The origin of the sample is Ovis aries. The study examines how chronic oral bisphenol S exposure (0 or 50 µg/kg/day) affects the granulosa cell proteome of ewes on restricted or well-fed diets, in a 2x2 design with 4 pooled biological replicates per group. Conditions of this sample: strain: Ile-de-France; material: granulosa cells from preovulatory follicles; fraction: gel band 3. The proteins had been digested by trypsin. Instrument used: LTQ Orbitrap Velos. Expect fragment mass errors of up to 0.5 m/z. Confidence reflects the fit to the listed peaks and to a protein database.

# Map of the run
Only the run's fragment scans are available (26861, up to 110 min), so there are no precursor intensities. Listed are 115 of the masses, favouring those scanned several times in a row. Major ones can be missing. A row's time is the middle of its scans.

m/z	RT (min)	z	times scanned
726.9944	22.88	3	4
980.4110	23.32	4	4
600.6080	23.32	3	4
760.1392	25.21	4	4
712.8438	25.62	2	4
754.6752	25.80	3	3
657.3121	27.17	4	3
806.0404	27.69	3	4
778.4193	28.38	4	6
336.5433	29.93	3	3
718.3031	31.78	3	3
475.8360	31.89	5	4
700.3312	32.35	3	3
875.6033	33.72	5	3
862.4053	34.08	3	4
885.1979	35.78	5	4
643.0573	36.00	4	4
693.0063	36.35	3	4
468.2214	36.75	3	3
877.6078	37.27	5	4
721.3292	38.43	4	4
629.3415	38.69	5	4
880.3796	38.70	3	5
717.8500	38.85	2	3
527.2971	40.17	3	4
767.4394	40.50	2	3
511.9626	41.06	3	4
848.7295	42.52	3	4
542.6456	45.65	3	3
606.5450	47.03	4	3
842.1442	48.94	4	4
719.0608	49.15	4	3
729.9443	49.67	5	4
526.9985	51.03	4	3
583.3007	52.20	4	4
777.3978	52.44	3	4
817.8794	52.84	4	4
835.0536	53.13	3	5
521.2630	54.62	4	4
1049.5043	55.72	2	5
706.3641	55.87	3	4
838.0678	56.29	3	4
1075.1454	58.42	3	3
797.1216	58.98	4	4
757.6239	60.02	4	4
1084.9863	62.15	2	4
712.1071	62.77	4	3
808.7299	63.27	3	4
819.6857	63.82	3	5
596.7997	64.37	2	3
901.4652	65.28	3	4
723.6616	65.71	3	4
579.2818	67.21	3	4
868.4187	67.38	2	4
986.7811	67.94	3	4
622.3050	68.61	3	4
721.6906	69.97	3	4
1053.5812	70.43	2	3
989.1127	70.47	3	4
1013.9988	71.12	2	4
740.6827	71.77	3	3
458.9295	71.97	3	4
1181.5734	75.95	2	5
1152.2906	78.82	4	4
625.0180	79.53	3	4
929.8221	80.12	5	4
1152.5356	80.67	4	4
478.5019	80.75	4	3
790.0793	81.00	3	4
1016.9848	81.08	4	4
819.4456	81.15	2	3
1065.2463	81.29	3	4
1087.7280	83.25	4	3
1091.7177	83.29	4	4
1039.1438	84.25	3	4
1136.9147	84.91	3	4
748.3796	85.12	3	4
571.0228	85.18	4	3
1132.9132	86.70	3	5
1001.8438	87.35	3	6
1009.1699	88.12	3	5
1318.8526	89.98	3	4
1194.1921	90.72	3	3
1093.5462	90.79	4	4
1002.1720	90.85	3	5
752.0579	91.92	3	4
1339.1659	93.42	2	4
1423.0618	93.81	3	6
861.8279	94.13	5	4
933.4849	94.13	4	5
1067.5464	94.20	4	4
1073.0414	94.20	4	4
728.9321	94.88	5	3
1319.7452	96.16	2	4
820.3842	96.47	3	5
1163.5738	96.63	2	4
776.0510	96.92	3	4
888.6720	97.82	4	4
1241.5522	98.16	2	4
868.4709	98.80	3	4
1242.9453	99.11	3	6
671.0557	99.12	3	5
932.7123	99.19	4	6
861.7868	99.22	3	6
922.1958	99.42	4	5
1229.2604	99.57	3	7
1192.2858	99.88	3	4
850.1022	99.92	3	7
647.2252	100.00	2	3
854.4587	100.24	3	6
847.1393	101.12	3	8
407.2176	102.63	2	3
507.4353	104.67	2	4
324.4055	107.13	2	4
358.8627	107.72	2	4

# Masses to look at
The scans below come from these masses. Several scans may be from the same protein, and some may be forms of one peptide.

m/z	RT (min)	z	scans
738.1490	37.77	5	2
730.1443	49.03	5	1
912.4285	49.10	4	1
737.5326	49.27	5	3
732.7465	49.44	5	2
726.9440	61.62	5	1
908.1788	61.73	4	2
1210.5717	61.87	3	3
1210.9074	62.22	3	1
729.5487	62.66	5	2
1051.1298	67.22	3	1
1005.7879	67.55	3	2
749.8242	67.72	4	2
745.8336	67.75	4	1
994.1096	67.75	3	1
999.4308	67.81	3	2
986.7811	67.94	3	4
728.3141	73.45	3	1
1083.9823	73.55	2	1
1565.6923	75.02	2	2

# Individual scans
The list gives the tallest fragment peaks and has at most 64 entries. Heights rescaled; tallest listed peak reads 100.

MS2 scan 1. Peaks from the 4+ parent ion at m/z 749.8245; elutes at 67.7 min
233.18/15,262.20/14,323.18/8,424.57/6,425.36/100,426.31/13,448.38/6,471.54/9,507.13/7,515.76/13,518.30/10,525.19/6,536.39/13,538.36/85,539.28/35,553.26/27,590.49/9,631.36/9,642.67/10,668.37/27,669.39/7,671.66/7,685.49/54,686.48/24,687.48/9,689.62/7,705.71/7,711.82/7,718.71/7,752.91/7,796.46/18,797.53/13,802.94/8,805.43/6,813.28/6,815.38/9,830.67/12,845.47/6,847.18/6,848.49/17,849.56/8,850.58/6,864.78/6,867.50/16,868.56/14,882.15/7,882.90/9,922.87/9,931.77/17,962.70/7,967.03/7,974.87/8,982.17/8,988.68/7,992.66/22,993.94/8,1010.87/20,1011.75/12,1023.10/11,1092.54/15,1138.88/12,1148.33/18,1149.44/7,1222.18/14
Fragment matches:
y2 +SR 262.20
y3 +Y 425.36
y4 +L 538.36
y5 +F 685.49
y6 +Y 848.49
y8 +GS 992.66
y14++ 830.67
y16++ +TT 931.77
y17++ +T 982.17
y18++ +G 1010.87
b5-H2O 553.26
b7-H2O 796.46
b6-H2O or y5-NH3 668.37
y3 M+1 426.31
y4 M+1 539.28
y6 M+1 849.56
Peptide call: QPESEDKYGTTTSQLDADGSYFLYSR, carrying a calcium ion in place of two protons (+37.947 Da) at an undetermined site [40%]; something else [60%]
Source protein: Uncharacterized protein (A0AC11DIZ4), if the peptide is right

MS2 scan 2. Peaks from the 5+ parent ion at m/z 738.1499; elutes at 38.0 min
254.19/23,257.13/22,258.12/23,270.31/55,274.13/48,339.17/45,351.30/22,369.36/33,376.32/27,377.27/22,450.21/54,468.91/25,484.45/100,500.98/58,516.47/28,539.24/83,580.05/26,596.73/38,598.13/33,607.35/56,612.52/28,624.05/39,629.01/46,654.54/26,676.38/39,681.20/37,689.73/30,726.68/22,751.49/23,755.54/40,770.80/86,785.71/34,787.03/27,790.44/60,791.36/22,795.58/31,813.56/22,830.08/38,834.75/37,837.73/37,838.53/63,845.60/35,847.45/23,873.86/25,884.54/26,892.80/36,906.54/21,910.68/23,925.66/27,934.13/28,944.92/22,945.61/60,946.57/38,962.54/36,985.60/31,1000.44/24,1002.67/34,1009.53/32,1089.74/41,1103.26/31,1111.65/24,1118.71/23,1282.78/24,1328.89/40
Fragment matches:
y3 +TQK 376.32
y4 +Y 539.24
y5 +H 676.38
y6 +N 790.44
y9 +ALH 1111.65
y15++ 934.13
b2 +LR 270.31
b3 +V 369.36
b4 +D 484.45
b5 +K 612.52
b6 +N 726.68
b7 +S 813.56
b10++ +WQE 629.01
y2-H2O 257.13
y2-NH3 258.12
b3-H2O 351.30
y6 M+1 791.36
Peptide call: LRVDKNSWQEGD(cam)TYAC(cam)VVMHEALHNHYTQK [20%]; (cam)-LRVDKNSWQEGDTYAC(cam)VVMHEALHNHYTQK [15%]; LRVDKNSWQEGDTYAC(cam)VVM(cam)HEALHNHYTQK [10%]; LRVDK(cam)NSWQEGDTYAC(cam)VVMHEALHNHYTQK [5%]; something else [50%]
The doubt is over which residue is modified.
Source protein: Uncharacterized protein (A0AC11DIZ4), if the peptide is right

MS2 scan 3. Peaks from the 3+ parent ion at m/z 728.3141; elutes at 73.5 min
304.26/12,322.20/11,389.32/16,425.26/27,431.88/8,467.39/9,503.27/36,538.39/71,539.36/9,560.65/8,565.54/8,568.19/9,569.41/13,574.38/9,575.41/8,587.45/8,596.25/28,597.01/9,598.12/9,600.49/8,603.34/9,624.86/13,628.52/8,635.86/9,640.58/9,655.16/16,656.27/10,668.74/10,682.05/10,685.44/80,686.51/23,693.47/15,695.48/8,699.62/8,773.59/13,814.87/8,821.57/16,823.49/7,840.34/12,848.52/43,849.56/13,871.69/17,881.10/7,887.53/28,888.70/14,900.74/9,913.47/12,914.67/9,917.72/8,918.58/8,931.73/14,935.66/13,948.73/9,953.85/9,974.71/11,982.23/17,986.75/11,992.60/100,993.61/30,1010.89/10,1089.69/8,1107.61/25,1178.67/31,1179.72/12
Fragment matches:
y3 +YSR 425.26
y4 +L 538.39
y5 +F 685.44
y6 +Y 848.52
y7 +S 935.66
y8 +G 992.60
y9 +D 1107.61
y10 +A 1178.67
y15++ 881.10
y16++ +T 931.73
y17++ +T 982.23
b3 +YGT 322.20
b9++ 503.27
b11++ +AD 596.25
b12++ +G 624.86
b15++ +SYF 823.49
y9-H2O 1089.69
b3-H2O 304.26
b11-H2O++ 587.45
y4 M+1 539.36
y5 M+1 686.51
y6 M+1 849.56
y8 M+1 993.61
y10 M+1 1179.72
Peptide call: YGTTTSQLDADGSYFLYSR + a calcium ion in place of two protons (+37.947 Da) (site open) [90%]
Source protein: Uncharacterized protein (A0AC11DIZ4)

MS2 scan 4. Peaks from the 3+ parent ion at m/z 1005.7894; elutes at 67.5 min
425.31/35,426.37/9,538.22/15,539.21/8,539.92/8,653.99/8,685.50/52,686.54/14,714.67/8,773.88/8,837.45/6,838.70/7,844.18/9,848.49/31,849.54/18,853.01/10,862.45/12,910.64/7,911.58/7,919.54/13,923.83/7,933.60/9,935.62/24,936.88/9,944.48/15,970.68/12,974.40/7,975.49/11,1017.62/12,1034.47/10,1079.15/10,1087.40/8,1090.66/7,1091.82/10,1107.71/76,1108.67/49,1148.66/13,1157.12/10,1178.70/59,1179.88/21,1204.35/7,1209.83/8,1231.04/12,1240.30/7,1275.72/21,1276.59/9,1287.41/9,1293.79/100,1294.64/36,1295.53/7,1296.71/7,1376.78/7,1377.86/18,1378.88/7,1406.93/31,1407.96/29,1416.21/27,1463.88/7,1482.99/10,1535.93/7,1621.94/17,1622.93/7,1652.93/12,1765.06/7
Relative to scan 3, this peptide measures about 832.43 Da heavier. Shared peaks include that scan's y3, y4, y5, y6, y7, y9 and y10. Shifted by that mass, divided by the ion's charge: that scan's b9++ to 919.54 (b16++ here).
Fragment matches:
y3 +YSR 425.31
y4 +L 538.22
y5 +F 685.50
y6 +Y 848.49
y7 +S 935.62
y9 +DG 1107.71
y10 +A 1178.70
y12 +LD 1406.93
y14 +SQ 1621.94
b8 1034.47
b9 +G 1091.82
b16++ 919.54
b24++ 1377.86
y8-NH3 975.49
y9-NH3 1090.66
b8-NH3 1017.62
b12-H2O 1376.78
b13-H2O 1463.88
b16-H2O++ 910.64
b11-H2O or y11-H2O 1275.72
y11 or b11 1293.79
y3 M+1 426.37
y6 M+1 849.54
y9 M+1 1108.67
y10 M+1 1179.88
y12 M+1 1407.96
y14 M+1 1622.93
Peptide call: QPESEDK(cam)YGTTTSQLDADGSYFLYSR [50%]; QPESED(cam)KYGTTTSQLDADGSYFLYSR [5%]; something else [45%]
The doubt is over which residue is modified.
Source protein: Uncharacterized protein (A0AC11DIZ4), if the peptide is right

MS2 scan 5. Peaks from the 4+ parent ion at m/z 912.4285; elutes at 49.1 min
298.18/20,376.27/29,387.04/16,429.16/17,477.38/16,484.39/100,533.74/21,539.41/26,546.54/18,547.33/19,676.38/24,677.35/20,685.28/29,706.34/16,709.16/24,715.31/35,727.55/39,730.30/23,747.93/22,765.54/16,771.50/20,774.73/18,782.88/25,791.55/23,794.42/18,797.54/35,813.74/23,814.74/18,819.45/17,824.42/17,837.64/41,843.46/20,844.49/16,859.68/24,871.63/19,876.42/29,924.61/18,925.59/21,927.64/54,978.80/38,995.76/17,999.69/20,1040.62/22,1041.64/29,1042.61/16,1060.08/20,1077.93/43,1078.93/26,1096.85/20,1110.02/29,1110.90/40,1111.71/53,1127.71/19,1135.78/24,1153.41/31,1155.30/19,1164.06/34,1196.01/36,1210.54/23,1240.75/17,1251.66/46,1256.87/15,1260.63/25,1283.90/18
Fragment matches:
y3 +TQK 376.27
y4 +Y 539.41
y5 +H 676.38
y7 +HN 927.64
y8 +L 1040.62
y9 +A 1111.71
y10 +E 1240.75
y20++ 1196.01
y20+++ 797.54
b4 484.39
b8 999.69
b9 +Q 1127.71
b10 +E 1256.87
b12++ +GD 715.31
b13++ +T 765.54
Peptide call: LRVDKNSWQEGDTYAC(cam)VVM(ox)HEALHNHYTQK at M+1 [35%]; LRVDKNSWQEGDTYAC(cam)VVM(ox)HEALHN(deam)HYTQK [20%]; something else [45%]
A deamidated peptide is hard to tell from a heavier isotope of the unmodified one.
Source protein: Uncharacterized protein (A0AC11DIZ4), if the peptide is right

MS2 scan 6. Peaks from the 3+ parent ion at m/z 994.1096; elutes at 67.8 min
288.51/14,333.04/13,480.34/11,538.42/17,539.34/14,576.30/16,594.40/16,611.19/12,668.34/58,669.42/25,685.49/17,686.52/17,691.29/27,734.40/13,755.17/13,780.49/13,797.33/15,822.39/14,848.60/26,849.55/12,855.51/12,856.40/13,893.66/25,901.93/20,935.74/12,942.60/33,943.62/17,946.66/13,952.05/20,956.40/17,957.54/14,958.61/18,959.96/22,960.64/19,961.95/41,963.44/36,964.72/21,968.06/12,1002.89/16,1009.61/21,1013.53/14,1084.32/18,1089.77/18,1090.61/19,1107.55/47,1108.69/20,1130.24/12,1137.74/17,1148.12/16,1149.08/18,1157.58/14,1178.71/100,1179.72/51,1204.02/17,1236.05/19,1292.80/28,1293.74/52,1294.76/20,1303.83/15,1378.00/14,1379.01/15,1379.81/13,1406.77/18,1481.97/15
Fragment matches:
y4 538.42
y5 +F 685.49
y6 +Y 848.60
y7 +S 935.74
y9 +DG 1107.55
y10 +A 1178.71
y14++ 822.39
y18++ 1002.89
y19++ +Y 1084.32
y20++ +K 1148.12
b16++ 901.93
y9-NH3 1090.61
b7-NH3 797.33
b6-H2O or y5-NH3 668.34
y6 M+1 849.55
y9 M+1 1108.69
y10 M+1 1179.72
Peptide call: QPESEDKYGTTTSQLDADGSYFLYSR with a sodium ion in place of a proton (+21.982 Da); the site is not settled [40%]; something else [60%]
Source protein: Uncharacterized protein (A0AC11DIZ4), if the peptide is right

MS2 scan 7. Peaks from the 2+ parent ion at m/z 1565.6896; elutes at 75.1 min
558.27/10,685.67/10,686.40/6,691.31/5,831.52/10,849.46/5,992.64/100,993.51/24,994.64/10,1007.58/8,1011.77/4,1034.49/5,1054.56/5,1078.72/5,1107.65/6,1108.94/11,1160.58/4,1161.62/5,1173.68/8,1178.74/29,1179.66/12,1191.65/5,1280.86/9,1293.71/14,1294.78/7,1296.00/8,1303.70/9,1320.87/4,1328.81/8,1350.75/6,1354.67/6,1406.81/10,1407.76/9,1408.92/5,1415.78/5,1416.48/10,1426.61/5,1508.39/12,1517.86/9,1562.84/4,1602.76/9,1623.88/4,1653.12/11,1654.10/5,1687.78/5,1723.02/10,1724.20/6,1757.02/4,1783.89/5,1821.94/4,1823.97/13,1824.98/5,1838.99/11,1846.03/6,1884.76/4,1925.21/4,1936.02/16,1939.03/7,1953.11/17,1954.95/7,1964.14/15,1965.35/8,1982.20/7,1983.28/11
Compared with scan 3, this peptide measures about 947.44 Da heavier. Recurring here: that scan's y5, y8, y9 and y10.
Fragment matches:
y5 685.67
y8 +GSY 992.64
y9 +D 1107.65
y10 +A 1178.74
y11 +D 1293.71
y12 +L 1406.81
y15 +TSQ 1723.02
y16 +T 1823.97
y18 +GT 1982.20
y25++ 1415.78
y27++ +GQ 1508.39
b18 1953.11
y6-NH3 831.52
y10-NH3 1161.62
y13-NH3 1517.86
y18-H2O 1964.14
b18-NH3 1936.02
y8 M+1 993.51
y10 M+1 1179.66
y11 M+1 1294.78
y12 M+1 1407.76
y15 M+1 1724.20
y16 M+1 1824.98
y18 M+1 1983.28
Peptide call: N(deam)GQPESEDKYGTTTSQLDADGSYFLYSR [75%]; something else [25%]
Source protein: Uncharacterized protein (A0AC11DIZ4), if the peptide is right

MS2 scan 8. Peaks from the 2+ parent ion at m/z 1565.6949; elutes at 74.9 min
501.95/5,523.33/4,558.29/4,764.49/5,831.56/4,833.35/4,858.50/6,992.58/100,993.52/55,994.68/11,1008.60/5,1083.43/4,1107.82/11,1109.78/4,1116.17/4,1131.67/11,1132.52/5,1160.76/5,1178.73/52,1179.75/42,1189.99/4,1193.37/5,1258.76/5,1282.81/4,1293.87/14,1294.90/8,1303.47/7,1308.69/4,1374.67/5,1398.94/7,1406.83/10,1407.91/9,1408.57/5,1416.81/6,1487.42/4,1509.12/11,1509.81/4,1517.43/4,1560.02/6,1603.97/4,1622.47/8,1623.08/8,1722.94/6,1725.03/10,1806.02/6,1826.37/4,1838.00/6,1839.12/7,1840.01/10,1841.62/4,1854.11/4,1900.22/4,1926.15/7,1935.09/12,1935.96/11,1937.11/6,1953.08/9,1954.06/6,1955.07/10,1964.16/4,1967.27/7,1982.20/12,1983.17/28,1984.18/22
Against scan 3, this peptide measures about 947.45 Da heavier. Shared peaks include that scan's y8, y9 and y10.
Fragment matches:
y8 992.58
y9 +D 1107.82
y10 +A 1178.73
y11 +D 1293.87
y12 +L 1406.83
y15 +TSQ 1722.94
y18 +GTT 1982.20
b8 858.50
b14 1509.81
b16 +SQ 1725.03
b17 +L 1838.00
b18 +D 1953.08
y6-NH3 831.56
y10-H2O 1160.76
y14-H2O 1603.97
y16-H2O 1806.02
y18-H2O 1964.16
b10-H2O 1131.67
b18-H2O 1935.09
y8 M+1 993.52
b10-H2O M+1 1132.52
y10 M+1 1179.75
y11 M+1 1294.90
y12 M+1 1407.91
b17 M+1 1839.12
b18-H2O M+1 1935.96
b18 M+1 1954.06
Peptide call: N(deam)GQPESEDKYGTTTSQLDADGSYFLYSR [65%]; something else [35%]
Source protein: Uncharacterized protein (A0AC11DIZ4), if the peptide is right

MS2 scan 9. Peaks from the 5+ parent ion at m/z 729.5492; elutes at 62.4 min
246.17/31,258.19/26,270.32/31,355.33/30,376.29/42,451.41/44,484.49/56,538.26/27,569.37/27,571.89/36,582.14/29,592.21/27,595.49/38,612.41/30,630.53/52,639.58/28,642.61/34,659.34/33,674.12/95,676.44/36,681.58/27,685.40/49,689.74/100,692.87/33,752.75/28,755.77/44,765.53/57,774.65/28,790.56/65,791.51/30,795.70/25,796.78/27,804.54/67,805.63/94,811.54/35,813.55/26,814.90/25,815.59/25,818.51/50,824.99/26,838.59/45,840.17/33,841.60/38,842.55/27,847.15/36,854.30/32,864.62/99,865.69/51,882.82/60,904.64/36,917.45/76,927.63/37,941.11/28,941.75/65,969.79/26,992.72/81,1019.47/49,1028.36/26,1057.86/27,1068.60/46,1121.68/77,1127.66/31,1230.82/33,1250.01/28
Fragment matches:
y3 +TQK 376.29
y5 +HY 676.44
y6 +N 790.56
y7 +H 927.63
y15++ 941.11
y21+++ 840.17
b2 +LR 270.32
b4 +VD 484.49
b5 +K 612.41
b7 +NS 813.55
b9 +WQ 1127.66
b13++ 765.53
b14++ +Y 847.15
b16++ +AC(pam) 969.79
b17++ +V 1019.47
b18++ +V 1068.60
y2-NH3 258.19
b7-H2O or y13-H2O++ 795.70
b15++ or y22+++ 882.82
y6 M+1 791.51
Peptide call: LRVDKNSWQEGDTYAC(pam)VVMHEALHNHYTQK [70%]; something else [30%]
Source protein: Uncharacterized protein (A0AC11DIZ4), if the peptide is right

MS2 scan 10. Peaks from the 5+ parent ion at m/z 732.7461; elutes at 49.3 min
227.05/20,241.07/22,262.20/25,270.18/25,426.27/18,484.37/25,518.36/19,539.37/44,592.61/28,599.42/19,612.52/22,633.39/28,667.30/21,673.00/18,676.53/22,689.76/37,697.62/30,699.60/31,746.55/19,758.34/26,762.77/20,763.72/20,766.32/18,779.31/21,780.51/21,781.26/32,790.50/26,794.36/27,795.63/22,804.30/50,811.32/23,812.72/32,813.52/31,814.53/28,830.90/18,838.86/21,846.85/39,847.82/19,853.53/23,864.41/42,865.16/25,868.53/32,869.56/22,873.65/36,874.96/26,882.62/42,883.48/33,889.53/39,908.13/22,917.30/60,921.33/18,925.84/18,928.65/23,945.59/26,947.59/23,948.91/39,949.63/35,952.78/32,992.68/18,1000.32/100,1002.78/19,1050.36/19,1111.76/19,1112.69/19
Fragment matches:
y4 539.37
y5 +H 676.53
y6 +N 790.50
y9 +ALH 1111.76
y15++ 948.91
b2 +LR 270.18
b4 +VD 484.37
b5 +K 612.52
b14++ 846.85
b15++ +A 882.62
b15-H2O++ 873.65
Peptide call: LRVDKNSWQEGDTYAC(pam)VVM(ox)HEALHNHYTQK [35%]; something else [65%]
Source protein: Uncharacterized protein (A0AC11DIZ4), if the peptide is right

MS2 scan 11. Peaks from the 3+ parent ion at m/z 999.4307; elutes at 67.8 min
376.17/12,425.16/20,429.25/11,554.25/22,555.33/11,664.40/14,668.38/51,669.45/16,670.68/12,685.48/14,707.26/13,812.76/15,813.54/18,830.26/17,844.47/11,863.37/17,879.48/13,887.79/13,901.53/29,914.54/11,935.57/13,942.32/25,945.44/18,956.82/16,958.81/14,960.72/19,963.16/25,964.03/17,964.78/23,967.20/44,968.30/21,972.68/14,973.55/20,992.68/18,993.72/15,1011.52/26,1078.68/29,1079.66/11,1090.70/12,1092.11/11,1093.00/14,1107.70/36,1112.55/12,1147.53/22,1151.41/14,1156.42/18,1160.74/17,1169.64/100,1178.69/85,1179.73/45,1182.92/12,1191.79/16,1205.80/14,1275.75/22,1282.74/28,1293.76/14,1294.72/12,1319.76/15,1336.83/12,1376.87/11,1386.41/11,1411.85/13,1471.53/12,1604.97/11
Fragment matches: no ion series assigned
Peptide call: not identified

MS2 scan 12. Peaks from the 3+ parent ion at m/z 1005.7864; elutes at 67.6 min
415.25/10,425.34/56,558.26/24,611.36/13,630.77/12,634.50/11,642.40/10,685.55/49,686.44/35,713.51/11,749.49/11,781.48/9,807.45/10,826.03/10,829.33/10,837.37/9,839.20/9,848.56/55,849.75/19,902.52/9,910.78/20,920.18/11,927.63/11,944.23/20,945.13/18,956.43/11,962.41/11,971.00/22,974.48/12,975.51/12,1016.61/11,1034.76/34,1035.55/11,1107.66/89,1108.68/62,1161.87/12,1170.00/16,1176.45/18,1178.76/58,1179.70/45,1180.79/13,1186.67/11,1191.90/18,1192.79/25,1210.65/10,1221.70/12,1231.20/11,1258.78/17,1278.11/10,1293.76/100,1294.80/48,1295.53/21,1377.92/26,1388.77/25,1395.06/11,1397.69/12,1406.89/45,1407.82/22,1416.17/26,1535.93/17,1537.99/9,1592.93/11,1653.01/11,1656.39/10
Fragment matches:
y3 +YSR 425.34
y5 +FL 685.55
y6 +Y 848.56
y9 +DGS 1107.66
y10 +A 1178.76
y12 +LD 1406.89
b8 1034.76
b10 +GT 1192.79
b24++ 1377.92
y12-H2O 1388.77
b5-NH3 611.36
b8-H2O 1016.61
b16-H2O++ 910.78
y11 or b11 1293.76
y6 M+1 849.75
y9 M+1 1108.68
y10 M+1 1179.70
y12 M+1 1407.82
Peptide call: (cam)-QPESEDKYGTTTSQLDADGSYFLYSR [15%]; QPESEDK(cam)YGTTTSQLDADGSYFLYSR [10%]; something else [75%]
The doubt is over which residue is modified.
Source protein: Uncharacterized protein (A0AC11DIZ4), if the peptide is right

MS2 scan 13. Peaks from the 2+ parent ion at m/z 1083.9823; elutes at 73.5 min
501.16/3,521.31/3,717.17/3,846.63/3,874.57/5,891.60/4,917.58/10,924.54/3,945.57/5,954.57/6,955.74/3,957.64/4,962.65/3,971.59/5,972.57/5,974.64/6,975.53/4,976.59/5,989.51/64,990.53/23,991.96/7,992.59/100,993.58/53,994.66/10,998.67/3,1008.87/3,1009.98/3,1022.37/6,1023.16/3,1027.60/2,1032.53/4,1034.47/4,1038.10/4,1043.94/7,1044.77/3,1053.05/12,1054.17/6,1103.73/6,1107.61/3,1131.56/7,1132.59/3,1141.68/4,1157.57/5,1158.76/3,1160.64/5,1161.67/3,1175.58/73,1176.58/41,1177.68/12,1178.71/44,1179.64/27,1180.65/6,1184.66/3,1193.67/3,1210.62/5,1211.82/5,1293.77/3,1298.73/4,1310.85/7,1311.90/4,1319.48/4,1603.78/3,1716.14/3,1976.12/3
Fragment matches: no ion series assigned
Peptide call: no reliable match

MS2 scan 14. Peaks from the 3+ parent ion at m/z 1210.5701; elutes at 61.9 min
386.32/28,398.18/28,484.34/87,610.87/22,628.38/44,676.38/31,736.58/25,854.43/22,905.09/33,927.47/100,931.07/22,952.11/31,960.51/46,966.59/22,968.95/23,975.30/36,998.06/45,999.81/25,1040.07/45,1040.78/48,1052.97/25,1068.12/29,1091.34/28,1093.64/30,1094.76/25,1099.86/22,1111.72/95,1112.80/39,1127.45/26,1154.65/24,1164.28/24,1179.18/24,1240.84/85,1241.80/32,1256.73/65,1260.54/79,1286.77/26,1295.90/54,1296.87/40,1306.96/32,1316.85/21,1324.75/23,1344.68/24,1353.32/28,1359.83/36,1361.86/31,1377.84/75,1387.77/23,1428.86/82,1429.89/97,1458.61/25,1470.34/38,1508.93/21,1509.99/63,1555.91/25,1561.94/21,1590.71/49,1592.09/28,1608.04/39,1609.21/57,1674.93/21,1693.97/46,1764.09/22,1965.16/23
Fragment matches:
y5 676.38
y7 +HN 927.47
y8 +L 1040.78
y9 +A 1111.72
y10 +E 1240.84
y11 +H 1377.84
y12 +M 1508.93
y13 +V 1608.04
y25++ 1509.99
b4 484.34
b8 999.81
b10 +QE 1256.73
b12 +GD 1428.86
b15 +TYA 1764.09
b19++ 1127.45
b21++ +HE 1260.54
b22++ +A 1295.90
y9-H2O 1093.64
b14-H2O 1674.93
b22-H2O++ 1286.77
y9-H2O M+1 1094.76
y9 M+1 1112.80
y10 M+1 1241.80
Peptide call: LRVDKNSWQEGDTYAC(cam)VVMHEALHNHYTQK [99%]
Source protein: Uncharacterized protein (A0AC11DIZ4)

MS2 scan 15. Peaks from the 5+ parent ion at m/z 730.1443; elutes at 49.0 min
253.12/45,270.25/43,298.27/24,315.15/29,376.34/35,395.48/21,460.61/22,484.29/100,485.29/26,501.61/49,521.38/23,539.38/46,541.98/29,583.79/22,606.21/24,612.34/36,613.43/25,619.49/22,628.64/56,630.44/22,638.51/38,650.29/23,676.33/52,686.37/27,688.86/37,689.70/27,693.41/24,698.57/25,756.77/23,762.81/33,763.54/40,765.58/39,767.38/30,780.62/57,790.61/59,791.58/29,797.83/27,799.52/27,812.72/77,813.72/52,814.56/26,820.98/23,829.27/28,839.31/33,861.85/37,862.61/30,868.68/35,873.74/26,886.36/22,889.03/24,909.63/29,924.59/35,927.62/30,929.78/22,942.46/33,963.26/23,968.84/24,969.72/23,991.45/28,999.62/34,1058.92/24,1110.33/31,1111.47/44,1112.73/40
Fragment matches:
y3 +TQK 376.34
y4 +Y 539.38
y5 +H 676.33
y6 +N 790.61
y7 +H 927.62
y9 +AL 1111.47
y17++ 1058.92
b2 +LR 270.25
b4 +VD 484.29
b5 +K 612.34
b8 +NSW 999.62
b13++ 765.58
b4 M+1 485.29
y6 M+1 791.58
Peptide call: LRVDKNSWQEGDTYAC(cam)VVM(ox)HEALHNHYTQK at M+1 [80%]; something else [20%]
Source protein: Uncharacterized protein (A0AC11DIZ4), if the peptide is right

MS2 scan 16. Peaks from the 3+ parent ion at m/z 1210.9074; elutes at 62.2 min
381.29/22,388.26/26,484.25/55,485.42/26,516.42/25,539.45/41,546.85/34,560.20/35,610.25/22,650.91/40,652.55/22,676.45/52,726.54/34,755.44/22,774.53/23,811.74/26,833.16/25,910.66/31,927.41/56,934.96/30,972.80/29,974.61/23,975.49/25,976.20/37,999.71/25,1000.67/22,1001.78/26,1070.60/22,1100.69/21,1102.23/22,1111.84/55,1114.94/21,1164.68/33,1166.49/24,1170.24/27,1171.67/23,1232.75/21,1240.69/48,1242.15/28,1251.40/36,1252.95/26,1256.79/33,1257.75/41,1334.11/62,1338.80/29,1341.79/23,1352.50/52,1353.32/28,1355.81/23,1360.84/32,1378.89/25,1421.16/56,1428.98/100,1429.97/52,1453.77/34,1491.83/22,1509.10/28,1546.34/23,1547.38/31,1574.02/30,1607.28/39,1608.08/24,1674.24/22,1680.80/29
Fragment matches:
y4 539.45
y5 +H 676.45
y7 +HN 927.41
y9 +AL 1111.84
y10 +E 1240.69
y26++ 1574.02
y28++ +VD 1680.80
b4 484.25
b6 +KN 726.54
b8 +SW 999.71
b10 +QE 1256.79
b12 +GD 1428.98
b23++ 1352.50
b24++ +H 1421.16
b26++ +NH 1546.34
y12-NH3 1491.83
b12 M+1 1429.97
Peptide call: LRVDKNSWQEGDTYAC(cam)VVMHEALHNHYTQK at M+1 [30%]; something else [70%]
Source protein: Uncharacterized protein (A0AC11DIZ4), if the peptide is right

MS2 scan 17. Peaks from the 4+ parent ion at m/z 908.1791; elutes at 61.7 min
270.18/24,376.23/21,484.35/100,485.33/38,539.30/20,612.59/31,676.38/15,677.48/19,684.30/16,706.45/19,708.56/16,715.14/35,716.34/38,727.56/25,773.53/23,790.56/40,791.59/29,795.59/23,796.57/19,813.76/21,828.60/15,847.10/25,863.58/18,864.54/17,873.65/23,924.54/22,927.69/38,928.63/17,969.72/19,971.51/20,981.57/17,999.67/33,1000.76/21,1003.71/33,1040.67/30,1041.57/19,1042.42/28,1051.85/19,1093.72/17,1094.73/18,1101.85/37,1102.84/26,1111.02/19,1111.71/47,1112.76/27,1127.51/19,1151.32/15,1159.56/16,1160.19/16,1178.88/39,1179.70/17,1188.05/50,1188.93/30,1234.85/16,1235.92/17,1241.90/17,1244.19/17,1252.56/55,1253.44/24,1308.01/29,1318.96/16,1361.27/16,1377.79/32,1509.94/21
The same neutral mass as scan 14, in a different charge state and at about the same time. The peaks in common include that scan's b4, b8, y5, y7, y8, y9, y11 and y25++.
Fragment matches:
y3 +TQK 376.23
y4 +Y 539.30
y5 +H 676.38
y6 +N 790.56
y7 +H 927.69
y8 +L 1040.67
y9 +A 1111.71
y11 +HE 1377.79
y16++ 969.72
y18++ +TY 1101.85
y21++ +EGD 1252.56
y25++ 1509.94
b4 484.35
b5 +K 612.59
b8 +NSW 999.67
b12++ 715.14
b14++ +TY 847.10
y9-H2O 1093.72
y9-NH3 1094.73
b6-H2O 708.56
b7-H2O 795.59
b8-H2O 981.57
b15-H2O++ 873.65
b2 or y4++ 270.18
b4 M+1 485.33
y7 M+1 928.63
b8 M+1 1000.76
y8 M+1 1041.57
y9 M+1 1112.76
Peptide call: LRVDKNSWQEGDTYAC(cam)VVMHEALHNHYTQK [99%]
Source protein: Uncharacterized protein (A0AC11DIZ4)

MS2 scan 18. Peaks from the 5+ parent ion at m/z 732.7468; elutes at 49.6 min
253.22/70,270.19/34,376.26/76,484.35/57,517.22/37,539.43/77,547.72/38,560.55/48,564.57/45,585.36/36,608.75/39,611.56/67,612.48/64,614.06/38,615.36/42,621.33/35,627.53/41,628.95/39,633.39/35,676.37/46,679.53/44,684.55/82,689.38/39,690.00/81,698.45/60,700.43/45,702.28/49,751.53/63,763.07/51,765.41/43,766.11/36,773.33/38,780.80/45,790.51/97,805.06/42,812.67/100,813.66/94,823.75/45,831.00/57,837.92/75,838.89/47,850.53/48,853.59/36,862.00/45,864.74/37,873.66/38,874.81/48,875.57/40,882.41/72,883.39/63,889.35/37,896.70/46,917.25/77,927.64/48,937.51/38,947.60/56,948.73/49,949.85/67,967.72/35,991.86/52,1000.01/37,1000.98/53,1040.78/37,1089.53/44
Against scan 14, the neutral mass is about 30.01 Da heavier. Recurring here: that scan's b4, y5 and y7.
Fragment matches:
y3 +TQK 376.26
y4 +Y 539.43
y5 +H 676.37
y6 +N 790.51
y7 +H 927.64
b4 484.35
b9++ 564.57
b10++ +E 628.95
b2 or y4++ 270.19
Peptide call: LRVDKNSWQEGDTYAC(pam)VVM(ox)HEALHNHYTQK [70%]; something else [30%]
Source protein: Uncharacterized protein (A0AC11DIZ4), if the peptide is right

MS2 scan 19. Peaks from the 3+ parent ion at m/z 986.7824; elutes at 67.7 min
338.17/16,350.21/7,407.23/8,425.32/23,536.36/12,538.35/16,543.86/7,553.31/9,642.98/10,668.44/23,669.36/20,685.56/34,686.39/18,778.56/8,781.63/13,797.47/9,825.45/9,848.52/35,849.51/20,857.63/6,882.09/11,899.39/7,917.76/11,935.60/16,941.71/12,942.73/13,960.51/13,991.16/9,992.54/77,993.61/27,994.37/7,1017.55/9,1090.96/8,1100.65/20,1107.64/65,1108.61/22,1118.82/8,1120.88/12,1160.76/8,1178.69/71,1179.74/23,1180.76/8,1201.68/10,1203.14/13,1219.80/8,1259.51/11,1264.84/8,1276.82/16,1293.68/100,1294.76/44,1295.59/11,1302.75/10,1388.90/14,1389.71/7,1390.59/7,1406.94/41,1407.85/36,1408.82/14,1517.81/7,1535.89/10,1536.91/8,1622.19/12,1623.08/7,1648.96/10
Relative to scan 3, the neutral mass is about 775.40 Da heavier. The peaks in common include that scan's y3, y4, y5, y6, y7, y8, y9 and y10.
Fragment matches:
y3 +YSR 425.32
y4 +L 538.35
y5 +F 685.56
y6 +Y 848.52
y7 +S 935.60
y8 +G 992.54
y9 +D 1107.64
y10 +A 1178.69
y11 +D 1293.68
y23++ 1302.75
y10-H2O 1160.76
y13-NH3 1517.81
b3-NH3 338.17
b5-H2O 553.31
b7-NH3 797.47
b8-NH3 960.51
b9-NH3 1017.55
b16-H2O++ 882.09
b17-H2O++ 917.76
y5-NH3 or b6-H2O 668.44
y12 or y25-H2O++ 1406.94
y6 M+1 849.51
y8 M+1 993.61
y9 M+1 1108.61
y10 M+1 1179.74
y11 M+1 1294.76
Peptide call: QPESEDKYGTTTSQLDADGSYFLYSR [99%]
Source protein: Uncharacterized protein (A0AC11DIZ4)

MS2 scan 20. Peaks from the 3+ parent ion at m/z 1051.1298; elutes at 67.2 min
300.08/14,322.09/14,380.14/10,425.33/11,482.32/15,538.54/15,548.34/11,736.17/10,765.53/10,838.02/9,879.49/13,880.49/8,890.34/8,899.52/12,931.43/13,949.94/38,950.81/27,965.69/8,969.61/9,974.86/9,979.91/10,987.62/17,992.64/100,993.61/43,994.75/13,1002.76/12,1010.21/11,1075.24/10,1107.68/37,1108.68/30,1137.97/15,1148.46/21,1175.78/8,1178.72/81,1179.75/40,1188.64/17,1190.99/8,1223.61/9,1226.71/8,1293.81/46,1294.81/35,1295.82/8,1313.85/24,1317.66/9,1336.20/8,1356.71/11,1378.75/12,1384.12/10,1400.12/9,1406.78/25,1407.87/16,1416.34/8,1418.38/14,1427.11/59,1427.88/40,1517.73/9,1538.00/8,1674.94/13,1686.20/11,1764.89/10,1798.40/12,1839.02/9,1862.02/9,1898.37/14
Fragment matches: no ion series assigned
Peptide call: no peptide assigned

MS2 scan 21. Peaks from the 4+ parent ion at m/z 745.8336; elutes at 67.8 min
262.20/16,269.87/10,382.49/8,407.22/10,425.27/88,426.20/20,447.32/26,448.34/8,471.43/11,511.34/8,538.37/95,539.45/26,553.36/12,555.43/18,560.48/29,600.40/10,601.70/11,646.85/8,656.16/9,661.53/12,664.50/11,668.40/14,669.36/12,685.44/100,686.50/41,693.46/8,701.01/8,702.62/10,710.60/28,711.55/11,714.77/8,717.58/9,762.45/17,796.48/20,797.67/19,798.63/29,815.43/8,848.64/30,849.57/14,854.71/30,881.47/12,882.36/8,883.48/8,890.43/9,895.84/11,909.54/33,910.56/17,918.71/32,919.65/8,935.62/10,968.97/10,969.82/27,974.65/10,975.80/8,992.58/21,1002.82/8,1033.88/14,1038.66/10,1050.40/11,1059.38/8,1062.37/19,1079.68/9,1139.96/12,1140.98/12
Relative to scan 19, the neutral mass is about 21.98 Da heavier. Shared peaks include scan 19's y3, y4, y5, y6, y7 and y8.
Fragment matches:
y2 +SR 262.20
y3 +Y 425.27
y4 +L 538.37
y4++ 269.87
y5 +F 685.44
y6 +Y 848.64
y7 +S 935.62
y8 +G 992.58
y12++ 714.77
y18++ 1002.82
y5-NH3 or b6-H2O 668.40
y3 M+1 426.20
y4 M+1 539.45
y5 M+1 686.50
y6 M+1 849.57
Peptide call: QPESEDKYGTTTSQLDADGSYFLYSR and a sodium ion in place of a proton (+21.982 Da), position not fixed by the fragments [90%]
Source protein: Uncharacterized protein (A0AC11DIZ4)

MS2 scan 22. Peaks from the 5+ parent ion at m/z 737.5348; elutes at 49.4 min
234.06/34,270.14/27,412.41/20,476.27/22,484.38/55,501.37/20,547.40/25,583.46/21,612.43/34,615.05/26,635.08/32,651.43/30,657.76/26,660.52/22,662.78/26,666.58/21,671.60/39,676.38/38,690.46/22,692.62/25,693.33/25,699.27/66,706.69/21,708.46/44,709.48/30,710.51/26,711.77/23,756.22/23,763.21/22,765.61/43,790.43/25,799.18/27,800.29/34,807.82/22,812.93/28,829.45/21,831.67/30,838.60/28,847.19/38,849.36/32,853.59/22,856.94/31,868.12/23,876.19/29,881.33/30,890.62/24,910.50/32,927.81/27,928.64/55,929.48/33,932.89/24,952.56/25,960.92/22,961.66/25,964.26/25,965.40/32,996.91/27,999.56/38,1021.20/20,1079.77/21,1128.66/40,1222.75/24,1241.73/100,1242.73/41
Fragment matches: no ion series assigned
Peptide call: unknown

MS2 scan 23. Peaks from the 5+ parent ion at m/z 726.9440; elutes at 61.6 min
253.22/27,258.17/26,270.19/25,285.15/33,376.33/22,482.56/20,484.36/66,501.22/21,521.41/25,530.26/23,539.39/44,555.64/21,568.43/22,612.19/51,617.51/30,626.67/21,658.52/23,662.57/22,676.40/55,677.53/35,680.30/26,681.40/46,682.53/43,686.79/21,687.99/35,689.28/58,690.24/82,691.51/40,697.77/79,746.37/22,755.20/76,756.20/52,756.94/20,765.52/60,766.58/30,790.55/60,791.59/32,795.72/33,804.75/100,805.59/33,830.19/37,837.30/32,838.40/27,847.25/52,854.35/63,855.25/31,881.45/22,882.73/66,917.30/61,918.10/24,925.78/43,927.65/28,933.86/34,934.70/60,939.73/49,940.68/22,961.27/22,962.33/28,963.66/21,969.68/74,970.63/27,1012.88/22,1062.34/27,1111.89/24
Fragment matches:
y3 +TQK 376.33
y4 +Y 539.39
y5 +H 676.40
y6 +N 790.55
y7 +H 927.65
y15++ 933.86
y16++ +A 969.68
b4 484.36
b17++ 1012.88
b18++ +V 1062.34
y2-NH3 258.17
b2-NH3 253.22
b2 or y4++ 270.19
y6 M+1 791.59
Peptide call: LRVDKN(deam)SWQEGDTYAC(cam)VVMHEALHNHYTQK [40%]; LRVDKNSWQEGDTYAC(cam)VVMHEALHNHYTQK at M+1 [20%]; LRVDKNSWQEGDTYAC(cam)VVMHEALHN(deam)HYTQK [15%]; LRVDKNSWQ(deam)EGDTYAC(cam)VVMHEALHNHYTQK [5%]; something else [20%]
Source protein: Uncharacterized protein (A0AC11DIZ4), if the peptide is right

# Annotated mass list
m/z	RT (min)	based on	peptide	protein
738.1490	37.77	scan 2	LRVDKNSWQEGD(cam)TYAC(cam)VVMHEALHNHYTQK (only a guess)	Uncharacterized protein (A0AC11DIZ4), if the peptide is right
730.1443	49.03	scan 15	LRVDKNSWQEGDTYAC(cam)VVM(ox)HEALHNHYTQK at M+1 (uncertain)	Uncharacterized protein (A0AC11DIZ4), if the peptide is right
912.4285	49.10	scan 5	LRVDKNSWQEGDTYAC(cam)VVM(ox)HEALHNHYTQK at M+1 (only a guess)	Uncharacterized protein (A0AC11DIZ4), if the peptide is right
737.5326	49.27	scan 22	unassigned	-
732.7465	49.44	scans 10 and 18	LRVDKNSWQEGDTYAC(pam)VVM(ox)HEALHNHYTQK (uncertain)	Uncharacterized protein (A0AC11DIZ4), if the peptide is right
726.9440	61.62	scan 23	LRVDKN(deam)SWQEGDTYAC(cam)VVMHEALHNHYTQK (only a guess)	Uncharacterized protein (A0AC11DIZ4), if the peptide is right
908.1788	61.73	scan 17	LRVDKNSWQEGDTYAC(cam)VVMHEALHNHYTQK	Uncharacterized protein (A0AC11DIZ4)
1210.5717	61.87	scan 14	LRVDKNSWQEGDTYAC(cam)VVMHEALHNHYTQK	Uncharacterized protein (A0AC11DIZ4)
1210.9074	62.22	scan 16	LRVDKNSWQEGDTYAC(cam)VVMHEALHNHYTQK at M+1 (only a guess)	Uncharacterized protein (A0AC11DIZ4), if the peptide is right
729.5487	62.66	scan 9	LRVDKNSWQEGDTYAC(pam)VVMHEALHNHYTQK (uncertain)	Uncharacterized protein (A0AC11DIZ4), if the peptide is right
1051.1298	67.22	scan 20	unassigned	-
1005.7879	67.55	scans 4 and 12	QPESEDK(cam)YGTTTSQLDADGSYFLYSR (uncertain)	Uncharacterized protein (A0AC11DIZ4), if the peptide is right
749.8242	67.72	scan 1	QPESEDKYGTTTSQLDADGSYFLYSR plus a calcium ion in place of two protons (+37.947 Da), site not determined (only a guess)	Uncharacterized protein (A0AC11DIZ4), if the peptide is right
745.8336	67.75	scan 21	QPESEDKYGTTTSQLDADGSYFLYSR with a sodium ion in place of a proton (+21.982 Da); the site is not settled	Uncharacterized protein (A0AC11DIZ4)
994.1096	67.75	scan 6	QPESEDKYGTTTSQLDADGSYFLYSR plus a sodium ion in place of a proton (+21.982 Da), site not determined (only a guess)	Uncharacterized protein (A0AC11DIZ4), if the peptide is right
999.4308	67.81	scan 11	unassigned	-
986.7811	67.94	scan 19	QPESEDKYGTTTSQLDADGSYFLYSR	Uncharacterized protein (A0AC11DIZ4)
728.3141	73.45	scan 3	YGTTTSQLDADGSYFLYSR plus a calcium ion in place of two protons (+37.947 Da), site not determined	Uncharacterized protein (A0AC11DIZ4)
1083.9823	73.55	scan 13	unassigned	-
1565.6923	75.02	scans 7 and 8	N(deam)GQPESEDKYGTTTSQLDADGSYFLYSR (uncertain)	Uncharacterized protein (A0AC11DIZ4), if the peptide is right

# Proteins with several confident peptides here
- Scans 3, 14, 17, 19 and 21: 3 peptides of Uncharacterized protein (A0AC11DIZ4). These scans cover residues 236-291 of its 624 residues. Scans 1, 2, 4, 5, 6, 7, 8, 9, 10, 12, 15, 16, 18 and 23 may belong here too.